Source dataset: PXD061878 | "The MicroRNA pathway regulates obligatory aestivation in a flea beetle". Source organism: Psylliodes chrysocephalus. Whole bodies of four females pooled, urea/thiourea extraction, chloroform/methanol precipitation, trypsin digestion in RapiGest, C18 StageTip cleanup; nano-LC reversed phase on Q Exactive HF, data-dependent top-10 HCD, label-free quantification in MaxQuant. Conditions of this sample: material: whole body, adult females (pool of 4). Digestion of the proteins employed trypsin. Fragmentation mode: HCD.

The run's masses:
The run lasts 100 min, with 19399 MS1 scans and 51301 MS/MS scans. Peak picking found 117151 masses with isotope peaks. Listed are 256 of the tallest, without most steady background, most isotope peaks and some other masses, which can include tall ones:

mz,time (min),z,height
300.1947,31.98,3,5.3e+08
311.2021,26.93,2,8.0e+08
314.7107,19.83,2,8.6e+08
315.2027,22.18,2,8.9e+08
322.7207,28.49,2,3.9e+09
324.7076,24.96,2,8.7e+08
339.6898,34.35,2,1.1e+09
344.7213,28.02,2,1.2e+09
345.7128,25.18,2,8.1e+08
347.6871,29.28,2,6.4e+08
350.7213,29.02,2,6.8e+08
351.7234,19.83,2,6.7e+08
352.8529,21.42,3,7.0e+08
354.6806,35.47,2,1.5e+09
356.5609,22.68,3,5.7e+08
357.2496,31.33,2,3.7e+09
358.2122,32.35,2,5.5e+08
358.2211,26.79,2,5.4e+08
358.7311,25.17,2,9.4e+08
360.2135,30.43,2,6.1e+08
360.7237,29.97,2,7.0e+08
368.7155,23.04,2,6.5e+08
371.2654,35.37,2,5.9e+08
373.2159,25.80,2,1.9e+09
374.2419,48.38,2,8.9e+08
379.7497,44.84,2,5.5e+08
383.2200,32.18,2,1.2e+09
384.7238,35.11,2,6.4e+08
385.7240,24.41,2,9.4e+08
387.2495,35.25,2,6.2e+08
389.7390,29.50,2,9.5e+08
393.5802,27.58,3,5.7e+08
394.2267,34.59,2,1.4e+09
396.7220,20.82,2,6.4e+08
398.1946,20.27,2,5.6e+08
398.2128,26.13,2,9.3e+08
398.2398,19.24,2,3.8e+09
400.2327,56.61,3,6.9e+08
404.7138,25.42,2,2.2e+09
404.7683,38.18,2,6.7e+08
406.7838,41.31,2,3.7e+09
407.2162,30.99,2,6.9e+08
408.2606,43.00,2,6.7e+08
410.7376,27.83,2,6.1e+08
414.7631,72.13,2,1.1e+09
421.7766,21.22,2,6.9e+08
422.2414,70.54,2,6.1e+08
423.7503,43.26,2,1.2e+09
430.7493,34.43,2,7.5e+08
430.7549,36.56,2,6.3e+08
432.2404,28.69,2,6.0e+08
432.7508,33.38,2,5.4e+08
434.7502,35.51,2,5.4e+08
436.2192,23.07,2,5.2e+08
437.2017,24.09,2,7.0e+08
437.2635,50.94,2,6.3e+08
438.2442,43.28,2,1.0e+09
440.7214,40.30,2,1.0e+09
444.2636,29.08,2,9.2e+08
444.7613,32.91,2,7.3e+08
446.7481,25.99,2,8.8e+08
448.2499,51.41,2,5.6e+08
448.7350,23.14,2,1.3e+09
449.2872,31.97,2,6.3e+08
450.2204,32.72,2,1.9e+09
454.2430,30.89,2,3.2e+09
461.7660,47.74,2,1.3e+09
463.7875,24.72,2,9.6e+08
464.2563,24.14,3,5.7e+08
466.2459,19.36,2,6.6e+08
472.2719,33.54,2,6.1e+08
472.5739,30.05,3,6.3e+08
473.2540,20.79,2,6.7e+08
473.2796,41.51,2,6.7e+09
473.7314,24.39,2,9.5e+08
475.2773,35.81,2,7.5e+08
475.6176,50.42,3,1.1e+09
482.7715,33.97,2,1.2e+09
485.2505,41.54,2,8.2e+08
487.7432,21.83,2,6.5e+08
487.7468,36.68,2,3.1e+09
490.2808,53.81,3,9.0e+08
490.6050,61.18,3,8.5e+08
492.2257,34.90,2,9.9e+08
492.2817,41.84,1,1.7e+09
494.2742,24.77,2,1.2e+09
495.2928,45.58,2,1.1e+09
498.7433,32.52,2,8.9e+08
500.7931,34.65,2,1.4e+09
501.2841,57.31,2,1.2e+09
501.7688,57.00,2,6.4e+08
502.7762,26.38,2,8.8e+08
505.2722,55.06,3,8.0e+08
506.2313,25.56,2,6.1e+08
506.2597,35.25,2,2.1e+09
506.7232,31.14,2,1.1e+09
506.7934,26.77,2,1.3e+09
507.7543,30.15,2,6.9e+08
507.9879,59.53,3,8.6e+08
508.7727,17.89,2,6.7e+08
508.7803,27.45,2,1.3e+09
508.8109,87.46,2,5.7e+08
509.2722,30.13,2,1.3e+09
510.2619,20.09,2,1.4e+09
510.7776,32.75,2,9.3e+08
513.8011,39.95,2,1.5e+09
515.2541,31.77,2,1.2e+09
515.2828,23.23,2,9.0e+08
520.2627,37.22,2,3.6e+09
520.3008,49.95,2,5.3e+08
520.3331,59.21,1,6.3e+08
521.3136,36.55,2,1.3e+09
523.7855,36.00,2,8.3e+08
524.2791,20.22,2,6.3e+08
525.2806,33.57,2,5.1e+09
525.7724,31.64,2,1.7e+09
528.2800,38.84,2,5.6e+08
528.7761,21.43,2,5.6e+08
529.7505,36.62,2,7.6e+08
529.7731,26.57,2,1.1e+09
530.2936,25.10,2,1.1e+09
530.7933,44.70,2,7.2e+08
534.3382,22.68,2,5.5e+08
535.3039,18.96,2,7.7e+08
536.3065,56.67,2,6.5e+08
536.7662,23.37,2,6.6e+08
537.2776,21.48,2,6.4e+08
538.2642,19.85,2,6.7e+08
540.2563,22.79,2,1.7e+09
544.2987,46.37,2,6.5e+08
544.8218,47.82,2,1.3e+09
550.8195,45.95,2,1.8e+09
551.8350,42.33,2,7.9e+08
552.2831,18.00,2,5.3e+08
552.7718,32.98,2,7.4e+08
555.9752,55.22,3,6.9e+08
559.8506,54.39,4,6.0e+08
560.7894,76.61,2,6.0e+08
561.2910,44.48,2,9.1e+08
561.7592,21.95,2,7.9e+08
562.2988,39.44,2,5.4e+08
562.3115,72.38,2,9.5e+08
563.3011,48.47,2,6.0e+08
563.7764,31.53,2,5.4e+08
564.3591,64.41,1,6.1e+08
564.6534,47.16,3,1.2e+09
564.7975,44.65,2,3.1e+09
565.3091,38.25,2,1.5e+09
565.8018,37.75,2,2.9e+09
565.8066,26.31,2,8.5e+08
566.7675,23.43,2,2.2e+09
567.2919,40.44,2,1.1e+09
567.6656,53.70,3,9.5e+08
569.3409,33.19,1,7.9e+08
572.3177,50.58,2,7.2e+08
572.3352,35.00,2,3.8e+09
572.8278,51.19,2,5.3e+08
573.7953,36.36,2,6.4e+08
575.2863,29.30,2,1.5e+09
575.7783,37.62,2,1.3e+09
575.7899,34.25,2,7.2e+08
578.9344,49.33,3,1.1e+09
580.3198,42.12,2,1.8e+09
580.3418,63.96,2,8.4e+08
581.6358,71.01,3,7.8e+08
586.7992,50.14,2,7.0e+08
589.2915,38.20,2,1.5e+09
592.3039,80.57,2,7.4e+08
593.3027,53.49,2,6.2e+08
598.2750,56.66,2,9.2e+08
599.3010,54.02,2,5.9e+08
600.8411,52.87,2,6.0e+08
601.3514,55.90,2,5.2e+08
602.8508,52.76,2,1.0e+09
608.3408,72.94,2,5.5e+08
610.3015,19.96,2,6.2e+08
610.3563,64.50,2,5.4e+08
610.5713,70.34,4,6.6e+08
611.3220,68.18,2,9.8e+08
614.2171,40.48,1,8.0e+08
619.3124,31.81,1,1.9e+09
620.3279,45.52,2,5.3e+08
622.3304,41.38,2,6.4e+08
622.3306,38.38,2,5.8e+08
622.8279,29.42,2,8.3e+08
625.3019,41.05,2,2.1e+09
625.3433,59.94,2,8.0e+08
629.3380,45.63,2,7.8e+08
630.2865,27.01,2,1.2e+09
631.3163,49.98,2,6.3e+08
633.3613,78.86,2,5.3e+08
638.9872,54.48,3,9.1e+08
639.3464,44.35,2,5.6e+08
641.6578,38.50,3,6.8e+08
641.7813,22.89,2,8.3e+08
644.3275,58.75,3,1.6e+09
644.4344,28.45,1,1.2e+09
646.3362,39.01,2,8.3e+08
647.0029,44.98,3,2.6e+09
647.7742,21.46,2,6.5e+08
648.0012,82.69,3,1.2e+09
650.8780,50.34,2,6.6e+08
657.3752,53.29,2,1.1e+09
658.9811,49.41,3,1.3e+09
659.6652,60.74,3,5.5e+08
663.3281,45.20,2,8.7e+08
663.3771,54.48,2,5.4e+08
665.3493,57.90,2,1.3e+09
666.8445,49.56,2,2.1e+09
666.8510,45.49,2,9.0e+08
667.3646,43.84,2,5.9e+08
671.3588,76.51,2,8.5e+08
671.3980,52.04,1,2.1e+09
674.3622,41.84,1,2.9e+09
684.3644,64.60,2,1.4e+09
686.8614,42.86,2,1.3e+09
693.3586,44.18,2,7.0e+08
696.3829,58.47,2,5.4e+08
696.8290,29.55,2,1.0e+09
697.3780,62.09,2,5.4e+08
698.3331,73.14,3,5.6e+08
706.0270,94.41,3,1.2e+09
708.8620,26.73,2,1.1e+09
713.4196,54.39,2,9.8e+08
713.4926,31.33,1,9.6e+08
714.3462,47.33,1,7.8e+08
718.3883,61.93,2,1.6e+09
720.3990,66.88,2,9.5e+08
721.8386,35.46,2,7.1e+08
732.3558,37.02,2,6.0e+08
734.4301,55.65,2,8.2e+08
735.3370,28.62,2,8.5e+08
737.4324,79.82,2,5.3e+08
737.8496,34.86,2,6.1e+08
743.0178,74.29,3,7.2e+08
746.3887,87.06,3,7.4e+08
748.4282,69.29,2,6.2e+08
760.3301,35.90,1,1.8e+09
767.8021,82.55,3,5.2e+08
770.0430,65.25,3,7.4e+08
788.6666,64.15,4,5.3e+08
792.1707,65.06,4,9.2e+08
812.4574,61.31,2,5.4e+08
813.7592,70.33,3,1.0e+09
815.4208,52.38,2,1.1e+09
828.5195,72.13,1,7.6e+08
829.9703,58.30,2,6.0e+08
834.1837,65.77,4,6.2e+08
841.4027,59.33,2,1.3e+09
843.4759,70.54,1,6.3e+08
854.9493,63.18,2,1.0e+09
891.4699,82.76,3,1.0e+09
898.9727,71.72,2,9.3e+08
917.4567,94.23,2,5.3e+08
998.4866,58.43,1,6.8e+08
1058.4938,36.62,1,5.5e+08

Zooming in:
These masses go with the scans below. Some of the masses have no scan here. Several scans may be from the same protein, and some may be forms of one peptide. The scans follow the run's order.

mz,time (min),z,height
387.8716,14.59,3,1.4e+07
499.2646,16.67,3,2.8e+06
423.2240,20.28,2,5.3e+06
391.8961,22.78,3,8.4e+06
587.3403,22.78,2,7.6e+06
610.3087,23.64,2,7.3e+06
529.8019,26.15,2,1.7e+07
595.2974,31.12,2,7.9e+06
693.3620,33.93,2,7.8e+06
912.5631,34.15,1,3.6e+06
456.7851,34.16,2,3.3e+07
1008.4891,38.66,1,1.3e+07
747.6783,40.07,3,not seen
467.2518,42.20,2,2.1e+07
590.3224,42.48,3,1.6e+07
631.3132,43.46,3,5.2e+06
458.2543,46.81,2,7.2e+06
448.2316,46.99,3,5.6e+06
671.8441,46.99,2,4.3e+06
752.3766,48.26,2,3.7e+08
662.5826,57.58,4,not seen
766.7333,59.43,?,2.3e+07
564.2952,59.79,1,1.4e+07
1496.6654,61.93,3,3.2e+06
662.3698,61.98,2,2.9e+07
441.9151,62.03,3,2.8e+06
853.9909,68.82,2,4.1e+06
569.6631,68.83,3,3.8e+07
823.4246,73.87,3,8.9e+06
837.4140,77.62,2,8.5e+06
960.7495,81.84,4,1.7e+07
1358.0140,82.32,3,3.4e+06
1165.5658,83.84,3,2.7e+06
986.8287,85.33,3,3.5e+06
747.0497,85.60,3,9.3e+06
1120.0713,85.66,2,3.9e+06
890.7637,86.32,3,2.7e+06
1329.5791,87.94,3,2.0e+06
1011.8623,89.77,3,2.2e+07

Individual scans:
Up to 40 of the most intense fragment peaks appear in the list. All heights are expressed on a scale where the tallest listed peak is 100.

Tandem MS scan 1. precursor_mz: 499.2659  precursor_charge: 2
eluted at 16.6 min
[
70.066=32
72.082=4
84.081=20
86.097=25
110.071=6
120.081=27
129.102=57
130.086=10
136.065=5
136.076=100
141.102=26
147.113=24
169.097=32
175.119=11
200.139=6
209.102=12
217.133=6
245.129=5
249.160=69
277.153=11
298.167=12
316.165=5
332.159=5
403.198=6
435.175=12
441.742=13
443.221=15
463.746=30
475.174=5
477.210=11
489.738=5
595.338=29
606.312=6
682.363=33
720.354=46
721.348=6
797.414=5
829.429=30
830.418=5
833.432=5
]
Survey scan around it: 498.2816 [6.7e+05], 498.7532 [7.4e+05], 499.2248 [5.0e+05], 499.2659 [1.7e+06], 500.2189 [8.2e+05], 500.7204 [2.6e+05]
Assignment: APFSPSHVR
Match probability: 75%
Close rivals: nothing close
Annotated peaks:
175.12: y1
595.34: y5
298.17: y5 2+
682.36: y6
829.43: y7
463.75: y8 2+
169.10: b2
316.17: b3
403.20: b4
141.10: a2
332.16: internal PFS
70.07: imm. P
72.08: imm. V
110.07: imm. H
120.08: imm. F

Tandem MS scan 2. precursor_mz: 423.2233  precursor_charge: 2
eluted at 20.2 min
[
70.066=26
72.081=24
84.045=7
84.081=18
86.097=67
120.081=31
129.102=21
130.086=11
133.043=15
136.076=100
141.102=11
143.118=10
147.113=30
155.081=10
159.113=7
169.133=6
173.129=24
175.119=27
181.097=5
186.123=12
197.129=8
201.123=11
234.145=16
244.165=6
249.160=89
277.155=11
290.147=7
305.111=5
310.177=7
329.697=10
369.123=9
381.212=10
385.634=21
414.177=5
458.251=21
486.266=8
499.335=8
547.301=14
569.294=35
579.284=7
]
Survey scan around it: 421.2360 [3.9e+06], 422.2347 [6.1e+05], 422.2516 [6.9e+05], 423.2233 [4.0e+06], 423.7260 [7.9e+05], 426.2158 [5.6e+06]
Assignment: YISTFSK
Match probability: 95%
Close rivals: nothing close
Annotated peaks:
147.11: y1
234.15: y2
381.21: y3
569.29: y5
277.16: b2
129.10: y1-H2O
130.09: y1-NH3
249.16: a2
173.13: internal IS-CO
201.12: internal IS
84.08: imm. K-NH3
86.10: imm. L/I
120.08: imm. F
136.08: imm. Y

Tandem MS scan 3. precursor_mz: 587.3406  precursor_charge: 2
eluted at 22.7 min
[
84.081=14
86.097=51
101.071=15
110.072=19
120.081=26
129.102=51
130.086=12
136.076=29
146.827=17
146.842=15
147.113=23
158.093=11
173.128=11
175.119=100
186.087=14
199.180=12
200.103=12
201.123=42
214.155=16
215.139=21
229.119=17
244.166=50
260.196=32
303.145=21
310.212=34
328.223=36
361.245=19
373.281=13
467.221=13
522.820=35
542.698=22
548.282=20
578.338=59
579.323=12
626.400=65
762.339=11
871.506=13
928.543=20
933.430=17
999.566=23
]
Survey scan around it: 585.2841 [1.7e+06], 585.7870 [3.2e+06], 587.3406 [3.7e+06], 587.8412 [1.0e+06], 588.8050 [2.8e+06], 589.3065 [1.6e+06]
Assignment: EVYRPILQR
Match probability: 99%
Close rivals: nothing close
Annotated peaks:
175.12: y1
626.40: y5
522.82: y8 2+
229.12: b2
548.28: b4
871.51: b7
999.57: b8
158.09: y1-NH3
928.54: y7-NH3
201.12: a2
578.34: precursor-H2O 2+
86.10: imm. L/I
101.07: imm. Q
136.08: imm. Y

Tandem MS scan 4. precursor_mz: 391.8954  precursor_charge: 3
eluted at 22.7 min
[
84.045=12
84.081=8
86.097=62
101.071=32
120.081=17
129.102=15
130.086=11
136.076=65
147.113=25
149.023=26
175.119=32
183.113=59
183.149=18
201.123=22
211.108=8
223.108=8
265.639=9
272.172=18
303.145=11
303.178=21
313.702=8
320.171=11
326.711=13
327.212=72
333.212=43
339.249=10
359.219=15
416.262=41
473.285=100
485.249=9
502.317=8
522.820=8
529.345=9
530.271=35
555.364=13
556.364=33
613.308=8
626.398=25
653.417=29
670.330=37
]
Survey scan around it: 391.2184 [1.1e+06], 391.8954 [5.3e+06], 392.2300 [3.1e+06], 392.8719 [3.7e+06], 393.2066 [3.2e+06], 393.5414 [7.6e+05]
The same neutral mass as scan 3, at another charge and at about the same time. The peaks in common include that scan's y1, y5 and y8 2+.
Assignment: EVYRPILQR
Match probability: 99%
Close rivals: nothing close
Annotated peaks:
175.12: y1
303.18: y2
416.26: y3
529.35: y4
626.40: y5
313.70: y5 2+
473.29: y7 2+
522.82: y8 2+
211.11: b2-H2O
530.27: b4-H2O
265.64: b4-H2O 2+
201.12: a2
320.17: internal YR
84.05: imm. E-H2O
86.10: imm. L/I
101.07: imm. Q
136.08: imm. Y

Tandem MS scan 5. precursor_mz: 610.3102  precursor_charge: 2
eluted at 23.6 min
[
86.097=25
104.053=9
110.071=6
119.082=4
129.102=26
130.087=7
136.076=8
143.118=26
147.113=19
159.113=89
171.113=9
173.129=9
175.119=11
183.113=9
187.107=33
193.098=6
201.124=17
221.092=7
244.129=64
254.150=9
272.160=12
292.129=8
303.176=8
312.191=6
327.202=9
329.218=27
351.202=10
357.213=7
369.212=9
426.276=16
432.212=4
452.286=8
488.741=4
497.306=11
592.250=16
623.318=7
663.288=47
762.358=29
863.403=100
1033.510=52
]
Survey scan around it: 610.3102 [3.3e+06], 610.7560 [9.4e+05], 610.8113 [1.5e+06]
Assignment: SVGITVAC[Carbamidomethyl]EQR
Match probability: 99%
Close rivals: nothing close
Annotated peaks:
175.12: y1
303.18: y2
592.25: y4
663.29: y5
762.36: y6
863.40: y7
488.74: y8 2+
1033.51: y9
187.11: b2
244.13: b3
357.21: b4
159.11: a2
329.22: a4
143.12: internal GI-CO
171.11: internal GI
173.13: internal TV-CO
183.11: internal TV-H2O
201.12: internal TV
254.15: internal GIT-H2O
272.16: internal GIT
86.10: imm. L/I

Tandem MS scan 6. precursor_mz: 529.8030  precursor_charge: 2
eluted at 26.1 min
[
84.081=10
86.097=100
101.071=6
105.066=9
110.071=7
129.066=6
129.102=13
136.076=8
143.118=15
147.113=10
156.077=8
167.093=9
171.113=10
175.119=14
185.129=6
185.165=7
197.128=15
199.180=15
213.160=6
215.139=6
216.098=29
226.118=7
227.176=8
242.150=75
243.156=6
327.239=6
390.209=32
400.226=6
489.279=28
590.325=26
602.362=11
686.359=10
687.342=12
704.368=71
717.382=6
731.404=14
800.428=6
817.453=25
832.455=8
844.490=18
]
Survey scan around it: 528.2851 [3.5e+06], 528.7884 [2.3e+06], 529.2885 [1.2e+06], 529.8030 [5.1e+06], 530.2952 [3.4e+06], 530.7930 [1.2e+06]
Assignment: GALLNTVGSAR
Match probability: 99%
Close rivals: nothing close
Annotated peaks:
175.12: y1
390.21: y4
489.28: y5
590.33: y6
704.37: y7
817.45: y8
129.07: b2
242.15: b3
686.36: y7-H2O
687.34: y7-NH3
800.43: y8-NH3
400.23: y8-H2O 2+
101.07: a2
185.13: internal AL
199.18: internal LL-CO
216.10: internal NT
227.18: internal LL
86.10: imm. L/I

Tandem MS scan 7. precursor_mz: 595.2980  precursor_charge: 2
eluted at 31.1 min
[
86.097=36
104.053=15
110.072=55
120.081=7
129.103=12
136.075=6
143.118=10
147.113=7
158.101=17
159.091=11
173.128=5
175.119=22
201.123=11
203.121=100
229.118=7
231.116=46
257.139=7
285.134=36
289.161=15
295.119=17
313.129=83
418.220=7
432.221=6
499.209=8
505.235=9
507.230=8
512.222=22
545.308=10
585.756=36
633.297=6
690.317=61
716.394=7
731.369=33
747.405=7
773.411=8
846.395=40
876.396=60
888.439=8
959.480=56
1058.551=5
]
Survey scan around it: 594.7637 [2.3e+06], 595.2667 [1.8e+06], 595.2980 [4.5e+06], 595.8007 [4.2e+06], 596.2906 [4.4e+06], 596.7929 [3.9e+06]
Assignment: MVLDGEIQER
Match probability: 99%
Close rivals: nothing close
Annotated peaks:
175.12: y1
432.22: y3
545.31: y4
731.37: y6
846.40: y7
959.48: y8
1058.55: y9
231.12: b2
203.12: a2
201.12: internal LD-CO
229.12: internal LD
86.10: imm. L/I
104.05: imm. M

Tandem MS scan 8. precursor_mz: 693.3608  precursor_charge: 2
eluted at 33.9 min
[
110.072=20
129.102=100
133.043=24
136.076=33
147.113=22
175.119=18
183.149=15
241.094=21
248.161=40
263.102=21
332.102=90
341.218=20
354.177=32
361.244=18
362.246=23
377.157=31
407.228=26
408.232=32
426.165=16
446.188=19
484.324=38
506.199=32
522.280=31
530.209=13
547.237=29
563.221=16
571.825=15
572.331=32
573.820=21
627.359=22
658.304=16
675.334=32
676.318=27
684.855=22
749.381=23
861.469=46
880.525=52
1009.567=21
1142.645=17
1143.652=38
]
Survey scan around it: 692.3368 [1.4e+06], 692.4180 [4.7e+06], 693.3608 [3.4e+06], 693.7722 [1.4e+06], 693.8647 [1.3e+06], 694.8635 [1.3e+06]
Assignment: no reliable match

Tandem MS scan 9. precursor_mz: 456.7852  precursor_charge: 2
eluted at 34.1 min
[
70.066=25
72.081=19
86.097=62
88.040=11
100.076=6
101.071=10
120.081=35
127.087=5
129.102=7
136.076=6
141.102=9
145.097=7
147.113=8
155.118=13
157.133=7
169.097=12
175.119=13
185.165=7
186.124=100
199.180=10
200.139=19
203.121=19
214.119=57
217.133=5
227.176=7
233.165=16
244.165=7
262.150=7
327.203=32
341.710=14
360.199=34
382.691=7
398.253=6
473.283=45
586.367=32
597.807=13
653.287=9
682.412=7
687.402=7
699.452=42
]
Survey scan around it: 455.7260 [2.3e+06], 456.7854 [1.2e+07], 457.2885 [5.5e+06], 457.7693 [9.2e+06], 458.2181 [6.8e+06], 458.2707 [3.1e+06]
Assignment: NVLILGAGR
Match probability: 98%
Close rivals: nothing close
Annotated peaks:
175.12: y1
360.20: y4
473.28: y5
586.37: y6
699.45: y7
214.12: b2
327.20: b3
186.12: a2
199.18: internal LI-CO
227.18: internal LI
72.08: imm. V
86.10: imm. L/I

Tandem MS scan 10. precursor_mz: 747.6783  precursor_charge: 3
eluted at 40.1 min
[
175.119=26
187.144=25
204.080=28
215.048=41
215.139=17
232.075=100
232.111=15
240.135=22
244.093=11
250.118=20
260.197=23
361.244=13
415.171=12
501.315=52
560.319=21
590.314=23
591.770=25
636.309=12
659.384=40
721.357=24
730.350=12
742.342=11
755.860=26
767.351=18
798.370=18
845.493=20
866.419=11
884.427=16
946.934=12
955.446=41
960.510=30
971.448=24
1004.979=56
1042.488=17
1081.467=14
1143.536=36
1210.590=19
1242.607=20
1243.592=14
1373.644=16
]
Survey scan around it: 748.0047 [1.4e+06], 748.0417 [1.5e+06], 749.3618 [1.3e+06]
Assignment: AC[Carbamidomethyl]VNEGVHMVTASYMSNEIK picked at isotope +1
Match probability: 99%
Close rivals: nothing close
Annotated peaks:
260.20: y2
590.31: y5
721.36: y6
884.43: y7
971.45: y8
1042.49: y9
1143.54: y10
1242.61: y11
1373.64: y12
755.86: y13 2+
955.45: y17 2+
1004.98: y18 2+
232.08: b2
946.93: y17-NH3 2+
204.08: a2
244.09: internal NE

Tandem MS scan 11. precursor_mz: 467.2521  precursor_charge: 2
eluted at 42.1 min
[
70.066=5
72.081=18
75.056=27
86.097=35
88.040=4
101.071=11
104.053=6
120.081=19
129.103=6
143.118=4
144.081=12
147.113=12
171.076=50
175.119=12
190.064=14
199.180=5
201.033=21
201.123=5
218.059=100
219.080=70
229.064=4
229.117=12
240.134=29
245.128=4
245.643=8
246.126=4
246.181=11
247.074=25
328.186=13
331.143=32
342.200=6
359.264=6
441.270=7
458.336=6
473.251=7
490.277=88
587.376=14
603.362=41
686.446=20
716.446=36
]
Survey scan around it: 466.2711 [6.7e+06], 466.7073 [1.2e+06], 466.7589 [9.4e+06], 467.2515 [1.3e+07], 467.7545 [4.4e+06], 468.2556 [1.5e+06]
Assignment: GC[Carbamidomethyl]ILPFAR
Match probability: 98%
Close rivals: nothing close
Annotated peaks:
175.12: y1
490.28: y4
245.64: y4 2+
603.36: y5
716.45: y6
218.06: b2
331.14: b3
473.25: y4-NH3
190.06: a2
245.13: internal PF
70.07: imm. P
86.10: imm. L/I
120.08: imm. F
Another precursor seems to contribute: DMVEVIVK (2+), giving y1 147.11, y2 246.18, b2 247.07, y3 359.26, y4 458.34, y5 587.38, y6 686.45

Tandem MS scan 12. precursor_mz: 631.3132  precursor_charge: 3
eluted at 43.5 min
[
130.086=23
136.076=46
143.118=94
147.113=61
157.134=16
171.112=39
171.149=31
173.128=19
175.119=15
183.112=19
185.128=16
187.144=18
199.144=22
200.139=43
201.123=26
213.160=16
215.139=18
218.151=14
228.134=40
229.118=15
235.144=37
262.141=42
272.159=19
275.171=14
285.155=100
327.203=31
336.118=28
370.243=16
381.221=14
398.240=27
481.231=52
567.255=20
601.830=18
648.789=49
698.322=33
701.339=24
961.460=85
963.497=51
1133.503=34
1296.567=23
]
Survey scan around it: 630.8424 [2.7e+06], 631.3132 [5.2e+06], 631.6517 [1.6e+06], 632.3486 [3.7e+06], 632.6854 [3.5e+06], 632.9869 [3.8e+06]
Assignment: GINLVVYGDPYGHSAMAK
Match probability: 90%
Close rivals: nothing close
Annotated peaks:
147.11: y1
218.15: y2
701.34: y7
961.46: y9
481.23: y9 2+
1133.50: y11
567.26: y11 2+
1296.57: y12
648.79: y12 2+
698.32: y13 2+
171.11: b2
285.16: b3
398.24: b4
130.09: y1-NH3
200.14: y2-H2O
201.12: y2-NH3
143.12: a2
370.24: a4
171.15: internal VV-CO
199.14: internal VV
213.16: internal LV
228.13: internal IN
327.20: internal NLV
336.12: internal YGD
136.08: imm. Y

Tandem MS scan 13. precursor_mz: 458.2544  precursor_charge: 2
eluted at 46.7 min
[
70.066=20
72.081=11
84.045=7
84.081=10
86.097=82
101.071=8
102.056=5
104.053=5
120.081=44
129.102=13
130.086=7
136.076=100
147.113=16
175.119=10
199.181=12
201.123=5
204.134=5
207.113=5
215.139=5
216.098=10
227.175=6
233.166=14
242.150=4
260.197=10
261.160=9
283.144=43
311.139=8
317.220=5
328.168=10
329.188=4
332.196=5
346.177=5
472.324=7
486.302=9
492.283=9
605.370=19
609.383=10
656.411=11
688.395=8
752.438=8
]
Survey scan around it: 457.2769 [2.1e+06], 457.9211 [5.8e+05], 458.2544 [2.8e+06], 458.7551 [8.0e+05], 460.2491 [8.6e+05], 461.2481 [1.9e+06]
Assignment: YFLTMIK
Match probability: 99%
Close rivals: nothing close
Annotated peaks:
147.11: y1
260.20: y2
492.28: y4
605.37: y5
752.44: y6
311.14: b2
129.10: y1-H2O
130.09: y1-NH3
283.14: a2
215.14: internal LT
233.17: internal FL-CO
261.16: internal FL
328.17: internal LTM-H2O
346.18: internal LTM
84.08: imm. K-NH3
86.10: imm. L/I
104.05: imm. M
120.08: imm. F
136.08: imm. Y

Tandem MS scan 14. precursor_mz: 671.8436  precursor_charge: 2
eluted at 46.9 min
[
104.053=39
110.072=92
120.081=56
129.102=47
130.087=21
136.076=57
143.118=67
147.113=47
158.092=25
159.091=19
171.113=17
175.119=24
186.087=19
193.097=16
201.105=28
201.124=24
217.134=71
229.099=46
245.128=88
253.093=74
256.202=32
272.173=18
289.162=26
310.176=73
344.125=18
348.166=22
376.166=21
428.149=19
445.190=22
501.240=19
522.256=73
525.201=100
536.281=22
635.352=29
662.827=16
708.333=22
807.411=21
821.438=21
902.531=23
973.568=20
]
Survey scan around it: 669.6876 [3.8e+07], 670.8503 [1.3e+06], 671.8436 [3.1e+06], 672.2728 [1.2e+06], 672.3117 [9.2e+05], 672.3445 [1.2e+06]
Assignment: HDLGIVWPDYK
Match probability: 99%
Close rivals: nothing close
Annotated peaks:
147.11: y1
310.18: y2
522.26: y4
708.33: y5
807.41: y6
253.09: b2
536.28: b5
635.35: b6
821.44: b7
129.10: y1-H2O
130.09: y1-NH3
348.17: b3-H2O
143.12: internal LG-CO
171.11: internal LG
110.07: imm. H
136.08: imm. Y
159.09: imm. W

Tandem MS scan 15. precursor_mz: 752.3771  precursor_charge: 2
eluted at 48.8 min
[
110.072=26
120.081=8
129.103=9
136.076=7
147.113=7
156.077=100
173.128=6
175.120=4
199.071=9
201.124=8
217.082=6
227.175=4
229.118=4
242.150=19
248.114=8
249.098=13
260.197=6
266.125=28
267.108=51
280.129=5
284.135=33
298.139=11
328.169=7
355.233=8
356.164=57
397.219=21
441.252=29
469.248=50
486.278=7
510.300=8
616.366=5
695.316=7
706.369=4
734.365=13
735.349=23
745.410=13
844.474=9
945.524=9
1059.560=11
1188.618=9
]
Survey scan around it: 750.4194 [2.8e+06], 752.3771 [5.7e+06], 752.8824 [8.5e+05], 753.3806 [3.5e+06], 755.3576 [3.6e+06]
Assignment: ESVENTVENEILK
Match probability: 90%
Close rivals: nothing close
Annotated peaks:
147.11: y1
260.20: y2
616.37: y5
745.41: y6
844.47: y7
945.52: y8
1059.56: y9
1188.62: y10
217.08: b2
129.10: y1-H2O
199.07: b2-H2O
298.14: b3-H2O

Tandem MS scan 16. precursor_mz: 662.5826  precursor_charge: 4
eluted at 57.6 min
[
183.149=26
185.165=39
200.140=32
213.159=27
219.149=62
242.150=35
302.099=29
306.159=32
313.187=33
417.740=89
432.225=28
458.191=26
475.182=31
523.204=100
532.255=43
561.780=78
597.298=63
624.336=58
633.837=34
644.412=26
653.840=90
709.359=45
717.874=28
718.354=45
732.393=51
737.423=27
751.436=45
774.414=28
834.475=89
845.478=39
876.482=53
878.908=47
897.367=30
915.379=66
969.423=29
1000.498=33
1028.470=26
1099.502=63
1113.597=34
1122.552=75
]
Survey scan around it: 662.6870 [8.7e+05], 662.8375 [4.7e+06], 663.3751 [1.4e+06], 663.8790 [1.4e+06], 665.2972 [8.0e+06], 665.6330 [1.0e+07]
Assignment: GDRPTGEDSIAIQLAPVAHWPEMR picked at isotope +1
Match probability: 90%
Close rivals: nothing close
Annotated peaks:
306.16: y2
532.26: y4
1122.55: y9
561.78: y9 2+
597.30: y10 2+
653.84: y11 2+
717.87: y12 2+
774.41: y13 2+
915.38: b9
458.19: b9 2+
1028.47: b10
1099.50: b11
709.36: y12-NH3 2+
897.37: b9-H2O
242.15: internal IQ
302.10: internal GED
313.19: internal AIQ

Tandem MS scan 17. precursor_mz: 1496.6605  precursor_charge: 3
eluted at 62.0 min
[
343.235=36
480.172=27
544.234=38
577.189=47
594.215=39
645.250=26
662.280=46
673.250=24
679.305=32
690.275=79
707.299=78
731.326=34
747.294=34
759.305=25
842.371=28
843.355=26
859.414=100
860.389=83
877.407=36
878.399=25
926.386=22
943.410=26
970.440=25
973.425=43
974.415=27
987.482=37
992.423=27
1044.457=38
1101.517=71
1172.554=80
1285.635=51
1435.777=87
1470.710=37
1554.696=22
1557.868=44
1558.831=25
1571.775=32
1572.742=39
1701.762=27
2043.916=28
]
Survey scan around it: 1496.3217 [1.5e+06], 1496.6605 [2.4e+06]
Assignment: none found

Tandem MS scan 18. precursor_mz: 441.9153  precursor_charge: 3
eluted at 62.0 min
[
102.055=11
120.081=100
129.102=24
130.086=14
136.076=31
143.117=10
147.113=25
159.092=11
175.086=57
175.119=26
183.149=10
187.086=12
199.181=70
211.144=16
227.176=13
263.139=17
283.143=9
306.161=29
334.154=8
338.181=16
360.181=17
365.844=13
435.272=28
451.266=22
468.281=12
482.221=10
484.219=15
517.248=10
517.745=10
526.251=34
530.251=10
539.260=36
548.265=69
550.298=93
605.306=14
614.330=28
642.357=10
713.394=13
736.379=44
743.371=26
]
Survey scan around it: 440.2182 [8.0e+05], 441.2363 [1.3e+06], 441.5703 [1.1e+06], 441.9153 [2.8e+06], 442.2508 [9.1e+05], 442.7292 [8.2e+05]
Assignment: VASPLIEYLYR
Match probability: 99%
Close rivals: nothing close
Annotated peaks:
175.12: y1
338.18: y2
451.27: y3
614.33: y4
743.37: y5
468.28: b5
143.12: a2
102.06: imm. E
136.08: imm. Y

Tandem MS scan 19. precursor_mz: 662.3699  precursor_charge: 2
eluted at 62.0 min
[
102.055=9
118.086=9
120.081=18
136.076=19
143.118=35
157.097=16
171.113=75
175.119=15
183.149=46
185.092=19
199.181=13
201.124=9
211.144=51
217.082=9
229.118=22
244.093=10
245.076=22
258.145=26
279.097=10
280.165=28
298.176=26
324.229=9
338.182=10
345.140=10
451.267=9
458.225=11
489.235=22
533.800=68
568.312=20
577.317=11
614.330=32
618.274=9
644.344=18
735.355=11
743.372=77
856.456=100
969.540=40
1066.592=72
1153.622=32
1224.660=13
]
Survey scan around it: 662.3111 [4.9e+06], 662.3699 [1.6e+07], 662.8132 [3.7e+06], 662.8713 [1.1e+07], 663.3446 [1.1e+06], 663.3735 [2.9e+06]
The same neutral mass as scan 18, in a different charge state and at about the same time. Recurring here: scan 18's y1, y2, y3, y4 and y5.
Assignment: VASPLIEYLYR
Match probability: 99%
Close rivals: nothing close
Annotated peaks:
175.12: y1
338.18: y2
451.27: y3
614.33: y4
743.37: y5
856.46: y6
969.54: y7
1066.59: y8
533.80: y8 2+
1153.62: y9
577.32: y9 2+
1224.66: y10
171.11: b2
258.15: b3
568.31: y9-H2O 2+
143.12: a2
157.10: internal SP-CO
183.15: internal PL-CO
185.09: internal SP
211.14: internal PL
280.17: internal SPL-H2O
298.18: internal SPL
324.23: internal PLI
102.06: imm. E
136.08: imm. Y

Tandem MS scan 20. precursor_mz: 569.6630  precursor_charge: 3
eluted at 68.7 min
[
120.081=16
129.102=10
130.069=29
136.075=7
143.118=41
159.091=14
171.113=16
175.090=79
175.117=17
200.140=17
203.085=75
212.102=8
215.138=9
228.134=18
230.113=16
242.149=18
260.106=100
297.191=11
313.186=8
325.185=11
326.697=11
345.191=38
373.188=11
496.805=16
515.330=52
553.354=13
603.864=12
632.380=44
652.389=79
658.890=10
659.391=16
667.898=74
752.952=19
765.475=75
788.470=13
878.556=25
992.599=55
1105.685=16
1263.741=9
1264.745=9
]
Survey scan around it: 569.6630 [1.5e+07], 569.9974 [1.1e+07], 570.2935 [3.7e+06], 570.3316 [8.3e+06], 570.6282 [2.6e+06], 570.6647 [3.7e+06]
Assignment: MAGIAGTINILHGLGLR
Match probability: 99%
Close rivals: nothing close
Annotated peaks:
175.12: y1
515.33: y5
652.39: y6
326.70: y6 2+
765.48: y7
878.56: y8
992.60: y9
496.81: y9 2+
1105.69: y10
603.86: y11 2+
632.38: y12 2+
667.90: y13 2+
752.95: y15 2+
788.47: y16 2+
203.09: b2
260.11: b3
373.19: b4
658.89: y13-H2O 2+
659.39: y13-NH3 2+
175.09: a2
143.12: internal GI-CO
171.11: internal GI
200.14: internal IN-CO
212.10: internal AGT-H2O
215.14: internal TI
228.13: internal IN
230.11: internal AGT
242.15: internal AGI
313.19: internal AGIA

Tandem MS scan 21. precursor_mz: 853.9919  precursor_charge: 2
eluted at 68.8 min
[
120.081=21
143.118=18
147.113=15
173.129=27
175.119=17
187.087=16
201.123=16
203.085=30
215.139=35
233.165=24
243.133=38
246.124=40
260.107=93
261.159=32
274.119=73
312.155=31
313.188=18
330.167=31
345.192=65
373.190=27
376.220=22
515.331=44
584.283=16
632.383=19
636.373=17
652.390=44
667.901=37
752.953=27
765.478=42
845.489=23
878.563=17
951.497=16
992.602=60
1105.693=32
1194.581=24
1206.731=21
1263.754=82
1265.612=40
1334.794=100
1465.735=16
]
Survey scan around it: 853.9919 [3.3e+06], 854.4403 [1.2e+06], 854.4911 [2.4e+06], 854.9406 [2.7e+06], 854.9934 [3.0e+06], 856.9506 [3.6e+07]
Same neutral mass as scan 20, in a different charge state and at about the same time. Recurring here: that scan's y6, y7, y8, y9, y10, y12 2+, y13 2+ and y15 2+.
Assignment: MAGIAGTINILHGLGLR
Match probability: 99%
Close rivals: nothing close
Annotated peaks:
175.12: y1
515.33: y5
652.39: y6
765.48: y7
878.56: y8
992.60: y9
1105.69: y10
1206.73: y11
1263.75: y12
632.38: y12 2+
1334.79: y13
667.90: y13 2+
752.95: y15 2+
203.09: b2
260.11: b3
373.19: b4
584.28: b7-H2O
215.14: internal TI
313.19: internal AGIA
Another precursor seems to contribute: LESIADQWEFLTQK (2+), giving y1 147.11, b2 243.13, b3 330.17, y3 376.22, y5 636.37, y7 951.50, y9 1194.58, y10 1265.61, y12 1465.74

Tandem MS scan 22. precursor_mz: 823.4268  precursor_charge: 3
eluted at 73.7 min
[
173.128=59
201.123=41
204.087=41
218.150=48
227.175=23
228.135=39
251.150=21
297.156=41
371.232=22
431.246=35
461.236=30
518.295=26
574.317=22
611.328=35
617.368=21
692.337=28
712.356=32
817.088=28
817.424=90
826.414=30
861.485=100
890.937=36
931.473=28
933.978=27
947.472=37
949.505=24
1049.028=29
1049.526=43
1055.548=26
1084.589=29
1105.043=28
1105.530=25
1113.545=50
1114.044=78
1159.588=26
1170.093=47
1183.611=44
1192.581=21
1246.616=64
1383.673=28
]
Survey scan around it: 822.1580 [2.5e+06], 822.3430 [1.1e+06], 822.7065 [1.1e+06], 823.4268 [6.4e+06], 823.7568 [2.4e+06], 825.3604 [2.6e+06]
Assignment: no peptide assigned

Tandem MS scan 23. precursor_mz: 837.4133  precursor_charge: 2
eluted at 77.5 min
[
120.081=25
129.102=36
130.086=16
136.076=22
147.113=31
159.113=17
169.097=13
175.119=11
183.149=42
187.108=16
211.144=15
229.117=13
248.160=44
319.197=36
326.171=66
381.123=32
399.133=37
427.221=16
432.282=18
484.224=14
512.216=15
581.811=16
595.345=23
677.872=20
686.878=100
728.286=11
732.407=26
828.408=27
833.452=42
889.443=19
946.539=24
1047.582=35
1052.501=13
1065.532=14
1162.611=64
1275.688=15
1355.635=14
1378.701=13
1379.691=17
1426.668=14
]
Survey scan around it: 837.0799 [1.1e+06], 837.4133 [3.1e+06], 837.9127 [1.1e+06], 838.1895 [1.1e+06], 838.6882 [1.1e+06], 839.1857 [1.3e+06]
Assignment: C[Pyro-carbamidomethyl]GTPLDTLTHYLATK
Match probability: 70%
Close rivals: nothing close
Annotated peaks:
147.11: y1
248.16: y2
319.20: y3
432.28: y4
595.35: y5
732.41: y6
833.45: y7
946.54: y8
1047.58: y9
1162.61: y10
581.81: y10 2+
1275.69: y11
686.88: y12 2+
399.13: b4
512.22: b5
728.29: b7
1355.64: b12
1426.67: b13
129.10: y1-H2O
130.09: y1-NH3
677.87: y12-H2O 2+
381.12: b4-H2O
484.22: a5
828.41: precursor-H2O 2+
183.15: internal PL-CO
211.14: internal PL
229.12: internal LD
326.17: internal PLD
427.22: internal TPLD
136.08: imm. Y

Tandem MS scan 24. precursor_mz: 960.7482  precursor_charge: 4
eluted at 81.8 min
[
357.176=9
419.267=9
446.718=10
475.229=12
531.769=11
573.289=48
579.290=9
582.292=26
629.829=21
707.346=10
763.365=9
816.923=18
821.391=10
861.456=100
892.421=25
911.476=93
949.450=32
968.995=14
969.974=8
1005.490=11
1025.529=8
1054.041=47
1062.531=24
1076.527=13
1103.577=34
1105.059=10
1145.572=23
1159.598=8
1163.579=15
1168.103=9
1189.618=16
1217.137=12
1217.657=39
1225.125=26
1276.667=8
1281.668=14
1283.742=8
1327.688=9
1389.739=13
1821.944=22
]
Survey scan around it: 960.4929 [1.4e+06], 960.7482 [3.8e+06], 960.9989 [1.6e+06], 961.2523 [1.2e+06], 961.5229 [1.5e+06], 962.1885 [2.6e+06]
Assignment: GLHEAAQNAGITILNEVGLDPGIDHLLALEC[Carbamidomethyl]IEDVK picked at isotope +2
Match probability: 99%
Close rivals: nothing close
Annotated peaks:
763.37: y6
1005.49: y8
1076.53: y9
1189.62: y10
1821.94: y16
911.48: y16 2+
969.00: y17 2+
1025.53: y18 2+
1054.04: y19 2+
1103.58: y20 2+
1168.10: y21 2+
1225.13: y22 2+
1281.67: y23 2+
579.29: b6
707.35: b7
821.39: b8
892.42: b9
446.72: b9 2+
949.45: b10
475.23: b10 2+
1062.53: b11
531.77: b11 2+
1163.58: b12
582.29: b12 2+
1276.67: b13
1389.74: b14
816.92: b16 2+
1159.60: y21-NH3 2+
1145.57: b12-H2O
573.29: b12-H2O 2+
629.83: b13-H2O 2+
357.18: internal LNE

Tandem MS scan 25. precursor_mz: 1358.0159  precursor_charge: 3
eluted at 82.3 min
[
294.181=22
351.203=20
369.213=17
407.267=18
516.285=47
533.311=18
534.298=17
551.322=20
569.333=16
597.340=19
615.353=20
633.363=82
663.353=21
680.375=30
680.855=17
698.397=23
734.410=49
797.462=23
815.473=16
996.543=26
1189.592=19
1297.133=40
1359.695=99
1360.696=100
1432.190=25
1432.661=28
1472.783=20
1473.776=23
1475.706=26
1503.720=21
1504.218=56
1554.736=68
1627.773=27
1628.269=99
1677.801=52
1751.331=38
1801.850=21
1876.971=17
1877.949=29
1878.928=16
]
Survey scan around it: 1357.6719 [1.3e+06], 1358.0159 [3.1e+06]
Assignment: SIGPLTFVFTGSGNVSQGSQEVFQ[Deamidated]ELPHEYVTPEFLK picked at isotope +2
Match probability: 45%
Close rivals: SIGPLTFVFTGSGNVSQGSQ[Deamidated]EVFQELPHEYVTPEFLK picked at isotope +2 - 35%; SIGPLTFVFTGSGNVSQ[Deamidated]GSQEVFQELPHEYVTPEFLK picked at isotope +2 - 5%
Annotated peaks for the first candidate:
407.27: y3
633.36: y5
734.41: y6
996.54: y8
1359.70: y11
1472.78: y12
1877.95: y15
1189.59: y20 2+
1297.13: y22 2+
1432.19: y25 2+
1475.71: y26 2+
1504.22: y27 2+
1554.74: y28 2+
1628.27: y29 2+
1677.80: y30 2+
1751.33: y31 2+
1801.85: y32 2+
569.33: b6
815.47: b8
615.35: y5-H2O
551.32: b6-H2O
698.40: b7-H2O
797.46: b8-H2O
1360.70: b14-H2O
369.21: internal GPLT
1473.78: y12 iso1

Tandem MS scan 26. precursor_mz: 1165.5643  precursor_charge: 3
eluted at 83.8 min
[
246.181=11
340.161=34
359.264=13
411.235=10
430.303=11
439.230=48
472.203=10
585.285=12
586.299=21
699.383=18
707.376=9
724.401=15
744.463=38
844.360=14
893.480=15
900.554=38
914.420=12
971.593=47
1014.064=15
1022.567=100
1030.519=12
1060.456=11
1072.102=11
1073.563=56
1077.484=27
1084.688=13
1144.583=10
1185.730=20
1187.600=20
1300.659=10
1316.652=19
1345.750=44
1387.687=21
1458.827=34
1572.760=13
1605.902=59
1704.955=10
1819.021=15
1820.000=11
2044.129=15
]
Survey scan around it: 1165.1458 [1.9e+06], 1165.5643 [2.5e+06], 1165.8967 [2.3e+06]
Assignment: DLGDALSNQYPGVESVYLNAAENPSC[Carbamidomethyl]LQELVK picked at isotope +1
Match probability: 90%
Close rivals: nothing close
Annotated peaks:
246.18: y2
359.26: y3
1073.56: y9
1187.60: y10
1316.65: y11
1387.69: y12
1572.76: y14
472.20: b5
585.29: b6
914.42: b9
1077.48: b10
1060.46: b10-NH3

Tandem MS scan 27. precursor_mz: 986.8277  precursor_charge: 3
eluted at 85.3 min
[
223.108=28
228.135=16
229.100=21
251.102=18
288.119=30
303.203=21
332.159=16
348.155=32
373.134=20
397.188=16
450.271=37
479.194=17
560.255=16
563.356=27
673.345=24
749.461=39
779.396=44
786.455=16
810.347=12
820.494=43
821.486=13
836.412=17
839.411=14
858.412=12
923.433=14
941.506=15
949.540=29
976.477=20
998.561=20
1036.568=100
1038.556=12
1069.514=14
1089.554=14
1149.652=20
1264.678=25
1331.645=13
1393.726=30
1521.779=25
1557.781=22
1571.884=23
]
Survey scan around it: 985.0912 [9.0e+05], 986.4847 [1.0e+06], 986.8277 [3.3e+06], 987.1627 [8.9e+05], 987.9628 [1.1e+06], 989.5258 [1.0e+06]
Assignment: SYPMPAYINAGATVQEDISEASVIFGVK picked at isotope +1
Match probability: 98%
Close rivals: nothing close
Annotated peaks:
303.20: y3
450.27: y4
563.36: y5
749.46: y7
820.49: y8
949.54: y9
1036.57: y10
1149.65: y11
1264.68: y12
1393.73: y13
1521.78: y14
251.10: b2
348.16: b3
479.19: b4
810.35: b7
923.43: b8
223.11: a2
228.14: internal IN
229.10: internal PM
288.12: internal SEA
332.16: internal PAY
373.13: internal QED
397.19: internal PMPA
560.26: internal PMPAY

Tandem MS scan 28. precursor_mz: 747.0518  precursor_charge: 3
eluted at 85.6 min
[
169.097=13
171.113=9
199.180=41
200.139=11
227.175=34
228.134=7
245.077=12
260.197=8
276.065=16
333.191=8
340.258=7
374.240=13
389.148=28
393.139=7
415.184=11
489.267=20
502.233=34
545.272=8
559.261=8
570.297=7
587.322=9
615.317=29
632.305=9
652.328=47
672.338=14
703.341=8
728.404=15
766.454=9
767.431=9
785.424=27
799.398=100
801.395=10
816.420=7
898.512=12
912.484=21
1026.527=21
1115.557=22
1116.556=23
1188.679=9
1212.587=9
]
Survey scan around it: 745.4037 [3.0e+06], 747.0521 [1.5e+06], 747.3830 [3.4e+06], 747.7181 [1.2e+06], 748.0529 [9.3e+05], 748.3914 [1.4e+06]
Assignment: LIC[Carbamidomethyl]DLLGLEDANIFYDNLK
Match probability: 99%
Close rivals: nothing close
Annotated peaks:
260.20: y2
374.24: y3
489.27: y4
652.33: y5
799.40: y6
912.48: y7
1026.53: y8
1212.59: y10
227.18: b2
502.23: b4
615.32: b5
728.40: b6
785.42: b7
898.51: b8
199.18: a2
587.32: a5
171.11: internal LG
200.14: internal NI-CO
228.13: internal NI
245.08: internal ED
276.07: internal C[Carbamidomethyl]D
389.15: internal IC[Carbamidomethyl]D
393.14: internal YDN
415.18: internal GLED

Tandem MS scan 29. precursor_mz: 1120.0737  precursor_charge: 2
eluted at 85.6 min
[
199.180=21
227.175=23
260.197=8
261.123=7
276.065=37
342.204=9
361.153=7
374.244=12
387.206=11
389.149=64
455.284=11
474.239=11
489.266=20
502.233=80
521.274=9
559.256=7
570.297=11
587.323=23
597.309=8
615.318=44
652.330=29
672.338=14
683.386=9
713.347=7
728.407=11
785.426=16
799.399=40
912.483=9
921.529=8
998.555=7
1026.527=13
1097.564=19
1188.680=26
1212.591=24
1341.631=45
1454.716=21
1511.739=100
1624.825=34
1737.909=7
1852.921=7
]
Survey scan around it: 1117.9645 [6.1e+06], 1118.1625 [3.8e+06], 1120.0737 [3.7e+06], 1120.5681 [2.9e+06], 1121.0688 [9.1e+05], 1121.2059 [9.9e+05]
Same neutral mass as scan 28, at another charge and at about the same time. Shared peaks include that scan's y2, y3, y4, y5, y6, y7, y8 and y10.
Assignment: LIC[Carbamidomethyl]DLLGLEDANIFYDNLK
Match probability: 99%
Close rivals: nothing close
Annotated peaks:
260.20: y2
374.24: y3
489.27: y4
652.33: y5
799.40: y6
912.48: y7
1026.53: y8
1097.56: y9
1212.59: y10
1341.63: y11
1454.72: y12
1511.74: y13
1624.83: y14
1737.91: y15
1852.92: y16
227.18: b2
387.21: b3
502.23: b4
615.32: b5
728.41: b6
785.43: b7
597.31: b5-H2O
199.18: a2
474.24: a4
587.32: a5
276.07: internal C[Carbamidomethyl]D
342.20: internal DLL
389.15: internal IC[Carbamidomethyl]D

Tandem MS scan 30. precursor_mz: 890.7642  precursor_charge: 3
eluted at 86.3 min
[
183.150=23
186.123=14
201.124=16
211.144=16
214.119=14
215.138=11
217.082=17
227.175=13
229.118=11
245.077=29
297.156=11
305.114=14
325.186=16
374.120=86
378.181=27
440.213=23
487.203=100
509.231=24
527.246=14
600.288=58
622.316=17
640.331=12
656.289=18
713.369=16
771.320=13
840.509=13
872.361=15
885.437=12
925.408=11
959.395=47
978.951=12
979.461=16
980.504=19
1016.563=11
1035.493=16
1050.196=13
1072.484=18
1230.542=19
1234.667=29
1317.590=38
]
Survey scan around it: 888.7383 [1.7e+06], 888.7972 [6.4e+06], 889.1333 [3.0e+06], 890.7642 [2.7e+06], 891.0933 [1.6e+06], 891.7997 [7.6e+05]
Assignment: DEELILPINDSISGTLSTDFMC[Carbamidomethyl]AK picked at isotope +1
Match probability: 99%
Close rivals: nothing close
Annotated peaks:
378.18: y3
509.23: y4
656.29: y5
771.32: y6
872.36: y7
959.40: y8
1072.48: y9
1230.54: y11
1317.59: y12
978.95: y18 2+
1035.49: y19 2+
245.08: b2
374.12: b3
487.20: b4
600.29: b5
713.37: b6
201.12: y2-NH3
217.08: a2
183.15: internal LP-CO
211.14: internal LP
215.14: internal TL
227.18: internal LI
325.19: internal PIN
440.21: internal PIND
527.25: internal PINDS
640.33: internal PINDSI
979.46: y18 2+ iso1

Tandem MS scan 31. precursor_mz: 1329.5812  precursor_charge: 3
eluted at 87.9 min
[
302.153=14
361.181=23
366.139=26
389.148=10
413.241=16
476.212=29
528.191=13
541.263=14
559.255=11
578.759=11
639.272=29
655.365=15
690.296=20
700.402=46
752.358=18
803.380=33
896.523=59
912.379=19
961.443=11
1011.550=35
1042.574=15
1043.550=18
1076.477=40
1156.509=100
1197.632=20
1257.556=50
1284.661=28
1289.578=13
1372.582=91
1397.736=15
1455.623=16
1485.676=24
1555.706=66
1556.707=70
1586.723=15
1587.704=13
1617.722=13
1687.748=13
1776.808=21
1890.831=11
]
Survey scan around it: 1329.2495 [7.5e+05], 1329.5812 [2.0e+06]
Assignment: MLGIC[Carbamidomethyl]DISADPGGSIEFMNEC[Carbamidomethyl]TTIDTPFC[Carbamidomethyl]LYDADR picked at isotope +2
Match probability: 75%
Close rivals: MLGIC[Carbamidomethyl]DISADPGGSIEFMN[Deamidated]EC[Carbamidomethyl]TTIDTPFC[Carbamidomethyl]LYDADR picked at isotope +1 - 10%
Annotated peaks for the first candidate:
361.18: y3
476.21: y4
639.27: y5
752.36: y6
912.38: y7
1156.51: y9
578.76: y9 2+
1257.56: y10
1372.58: y11
1485.68: y12
1586.72: y13
1687.75: y14
302.15: b3
690.30: b6
803.38: b7
961.44: b9
1076.48: b10
389.15: internal IC[Carbamidomethyl]D
541.26: internal PGGSIE

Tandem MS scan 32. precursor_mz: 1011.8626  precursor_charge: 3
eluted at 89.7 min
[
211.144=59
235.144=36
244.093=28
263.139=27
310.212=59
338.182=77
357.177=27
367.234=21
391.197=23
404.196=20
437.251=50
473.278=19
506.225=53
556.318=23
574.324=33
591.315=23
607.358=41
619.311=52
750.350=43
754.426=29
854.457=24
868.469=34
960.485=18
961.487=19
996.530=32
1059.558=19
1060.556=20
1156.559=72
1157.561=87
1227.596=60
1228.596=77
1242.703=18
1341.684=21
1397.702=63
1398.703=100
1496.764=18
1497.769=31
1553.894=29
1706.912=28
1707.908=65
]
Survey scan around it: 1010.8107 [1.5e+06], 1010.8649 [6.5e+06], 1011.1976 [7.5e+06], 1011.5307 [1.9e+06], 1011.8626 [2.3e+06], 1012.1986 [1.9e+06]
Assignment: none found

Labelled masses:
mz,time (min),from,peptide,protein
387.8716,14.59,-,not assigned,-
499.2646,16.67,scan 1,APFSPSHVR (uncertain),"Saccharopine dehydrogenase (NAD(+), L-glutamate-forming) (A0A9P0CQT4), if the peptide is right"
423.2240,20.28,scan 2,YISTFSK,"Saccharopine dehydrogenase (NAD(+), L-glutamate-forming) (A0A9P0CQT4)"
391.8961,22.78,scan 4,EVYRPILQR,"Saccharopine dehydrogenase (NAD(+), L-glutamate-forming) (A0A9P0CQT4)"
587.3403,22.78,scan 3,EVYRPILQR,"Saccharopine dehydrogenase (NAD(+), L-glutamate-forming) (A0A9P0CQT4)"
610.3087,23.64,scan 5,SVGITVAC[Carbamidomethyl]EQR,"Saccharopine dehydrogenase (NAD(+), L-glutamate-forming) (A0A9P0CQT4)"
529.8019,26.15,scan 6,GALLNTVGSAR,"Saccharopine dehydrogenase (NAD(+), L-glutamate-forming) (A0A9P0CQT4)"
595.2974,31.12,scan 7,MVLDGEIQER,"Saccharopine dehydrogenase (NAD(+), L-glutamate-forming) (A0A9P0CQT4)"
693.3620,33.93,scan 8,not assigned,-
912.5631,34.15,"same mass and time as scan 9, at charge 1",NVLILGAGR,"Saccharopine dehydrogenase (NAD(+), L-glutamate-forming) (A0A9P0CQT4)"
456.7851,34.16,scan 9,NVLILGAGR,"Saccharopine dehydrogenase (NAD(+), L-glutamate-forming) (A0A9P0CQT4)"
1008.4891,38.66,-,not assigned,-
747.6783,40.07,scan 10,AC[Carbamidomethyl]VNEGVHMVTASYMSNEIK picked at isotope +1,"Saccharopine dehydrogenase (NAD(+), L-glutamate-forming) (A0A9P0CQT4)"
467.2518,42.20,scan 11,GC[Carbamidomethyl]ILPFAR,"Saccharopine dehydrogenase (NAD(+), L-glutamate-forming) (A0A9P0CQT4)"
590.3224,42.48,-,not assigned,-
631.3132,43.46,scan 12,GINLVVYGDPYGHSAMAK,"Saccharopine dehydrogenase (NAD(+), L-glutamate-forming) (A0A9P0CQT4)"
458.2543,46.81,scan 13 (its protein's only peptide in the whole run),YFLTMIK,Immunoglobulin-binding protein 1 (A0A9P0CRM7) (rests on one peptide)
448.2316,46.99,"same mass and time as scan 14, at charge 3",HDLGIVWPDYK,"Saccharopine dehydrogenase (NAD(+), L-glutamate-forming) (A0A9P0CQT4)"
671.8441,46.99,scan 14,HDLGIVWPDYK,"Saccharopine dehydrogenase (NAD(+), L-glutamate-forming) (A0A9P0CQT4)"
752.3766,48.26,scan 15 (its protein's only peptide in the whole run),ESVENTVENEILK,Icarapin-like (A0A9P0CR98) (rests on one peptide)
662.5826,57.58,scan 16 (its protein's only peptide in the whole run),GDRPTGEDSIAIQLAPVAHWPEMR picked at isotope +1,Diphosphomevalonate decarboxylase (A0A9P0GBX9) (rests on one peptide)
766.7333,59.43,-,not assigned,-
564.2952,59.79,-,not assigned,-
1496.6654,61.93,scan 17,not assigned,-
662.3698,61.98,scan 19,VASPLIEYLYR,"Saccharopine dehydrogenase (NAD(+), L-glutamate-forming) (A0A9P0CQT4)"
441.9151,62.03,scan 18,VASPLIEYLYR,"Saccharopine dehydrogenase (NAD(+), L-glutamate-forming) (A0A9P0CQT4)"
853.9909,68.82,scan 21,MAGIAGTINILHGLGLR,"Saccharopine dehydrogenase (NAD(+), L-glutamate-forming) (A0A9P0CQT4)"
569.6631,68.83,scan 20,MAGIAGTINILHGLGLR,"Saccharopine dehydrogenase (NAD(+), L-glutamate-forming) (A0A9P0CQT4)"
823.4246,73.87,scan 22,not assigned,-
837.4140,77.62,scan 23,C[Pyro-carbamidomethyl]GTPLDTLTHYLATK (uncertain),"Saccharopine dehydrogenase (NAD(+), L-glutamate-forming) (A0A9P0CQT4), if the peptide is right"
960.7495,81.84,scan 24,GLHEAAQNAGITILNEVGLDPGIDHLLALEC[Carbamidomethyl]IEDVK picked at isotope +2,"Saccharopine dehydrogenase (NAD(+), L-glutamate-forming) (A0A9P0CQT4)"
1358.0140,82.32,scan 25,SIGPLTFVFTGSGNVSQGSQEVFQ[Deamidated]ELPHEYVTPEFLK picked at isotope +2 (uncertain),"Saccharopine dehydrogenase (NAD(+), L-glutamate-forming) (A0A9P0CQT4)"
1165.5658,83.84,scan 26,DLGDALSNQYPGVESVYLNAAENPSC[Carbamidomethyl]LQELVK picked at isotope +1,"Saccharopine dehydrogenase (NAD(+), L-glutamate-forming) (A0A9P0CQT4)"
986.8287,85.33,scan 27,SYPMPAYINAGATVQEDISEASVIFGVK picked at isotope +1,"Saccharopine dehydrogenase (NAD(+), L-glutamate-forming) (A0A9P0CQT4)"
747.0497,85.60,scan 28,LIC[Carbamidomethyl]DLLGLEDANIFYDNLK,"Saccharopine dehydrogenase (NAD(+), L-glutamate-forming) (A0A9P0CQT4)"
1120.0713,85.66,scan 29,LIC[Carbamidomethyl]DLLGLEDANIFYDNLK,"Saccharopine dehydrogenase (NAD(+), L-glutamate-forming) (A0A9P0CQT4)"
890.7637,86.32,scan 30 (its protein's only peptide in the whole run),DEELILPINDSISGTLSTDFMC[Carbamidomethyl]AK picked at isotope +1,Diphosphomevalonate decarboxylase (A0A9P0GBX9) (rests on one peptide)
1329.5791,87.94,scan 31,MLGIC[Carbamidomethyl]DISADPGGSIEFMNEC[Carbamidomethyl]TTIDTPFC[Carbamidomethyl]LYDADR picked at isotope +2 (uncertain),"Saccharopine dehydrogenase (NAD(+), L-glutamate-forming) (A0A9P0CQT4)"
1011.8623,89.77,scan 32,not assigned,-

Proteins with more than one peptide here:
- Scans 2, 3, 4, 5, 6, 7, 9, 10, 11, 12, 14, 18, 19, 20, 21, 24, 25, 26, 27, 28, 29 and 31: 18 peptides of Saccharopine dehydrogenase (NAD(+), L-glutamate-forming) (PSYICH_LOCUS3870, A0A9P0CQT4). These scans cover residues 67-94, 154-170, 214-250, 292-298, 351-385, 487-506, 509-551, 571-626, 662-672, 769-787, 846-856, 861-878 and 890-916 of its 931 residues. Scans 1 and 23 may belong here too.
- Scans 16 and 30: 2 peptides of Diphosphomevalonate decarboxylase (PSYICH_LOCUS6226, A0A9P0GBX9). These scans cover residues 22-45 and 158-181 of its 381 residues.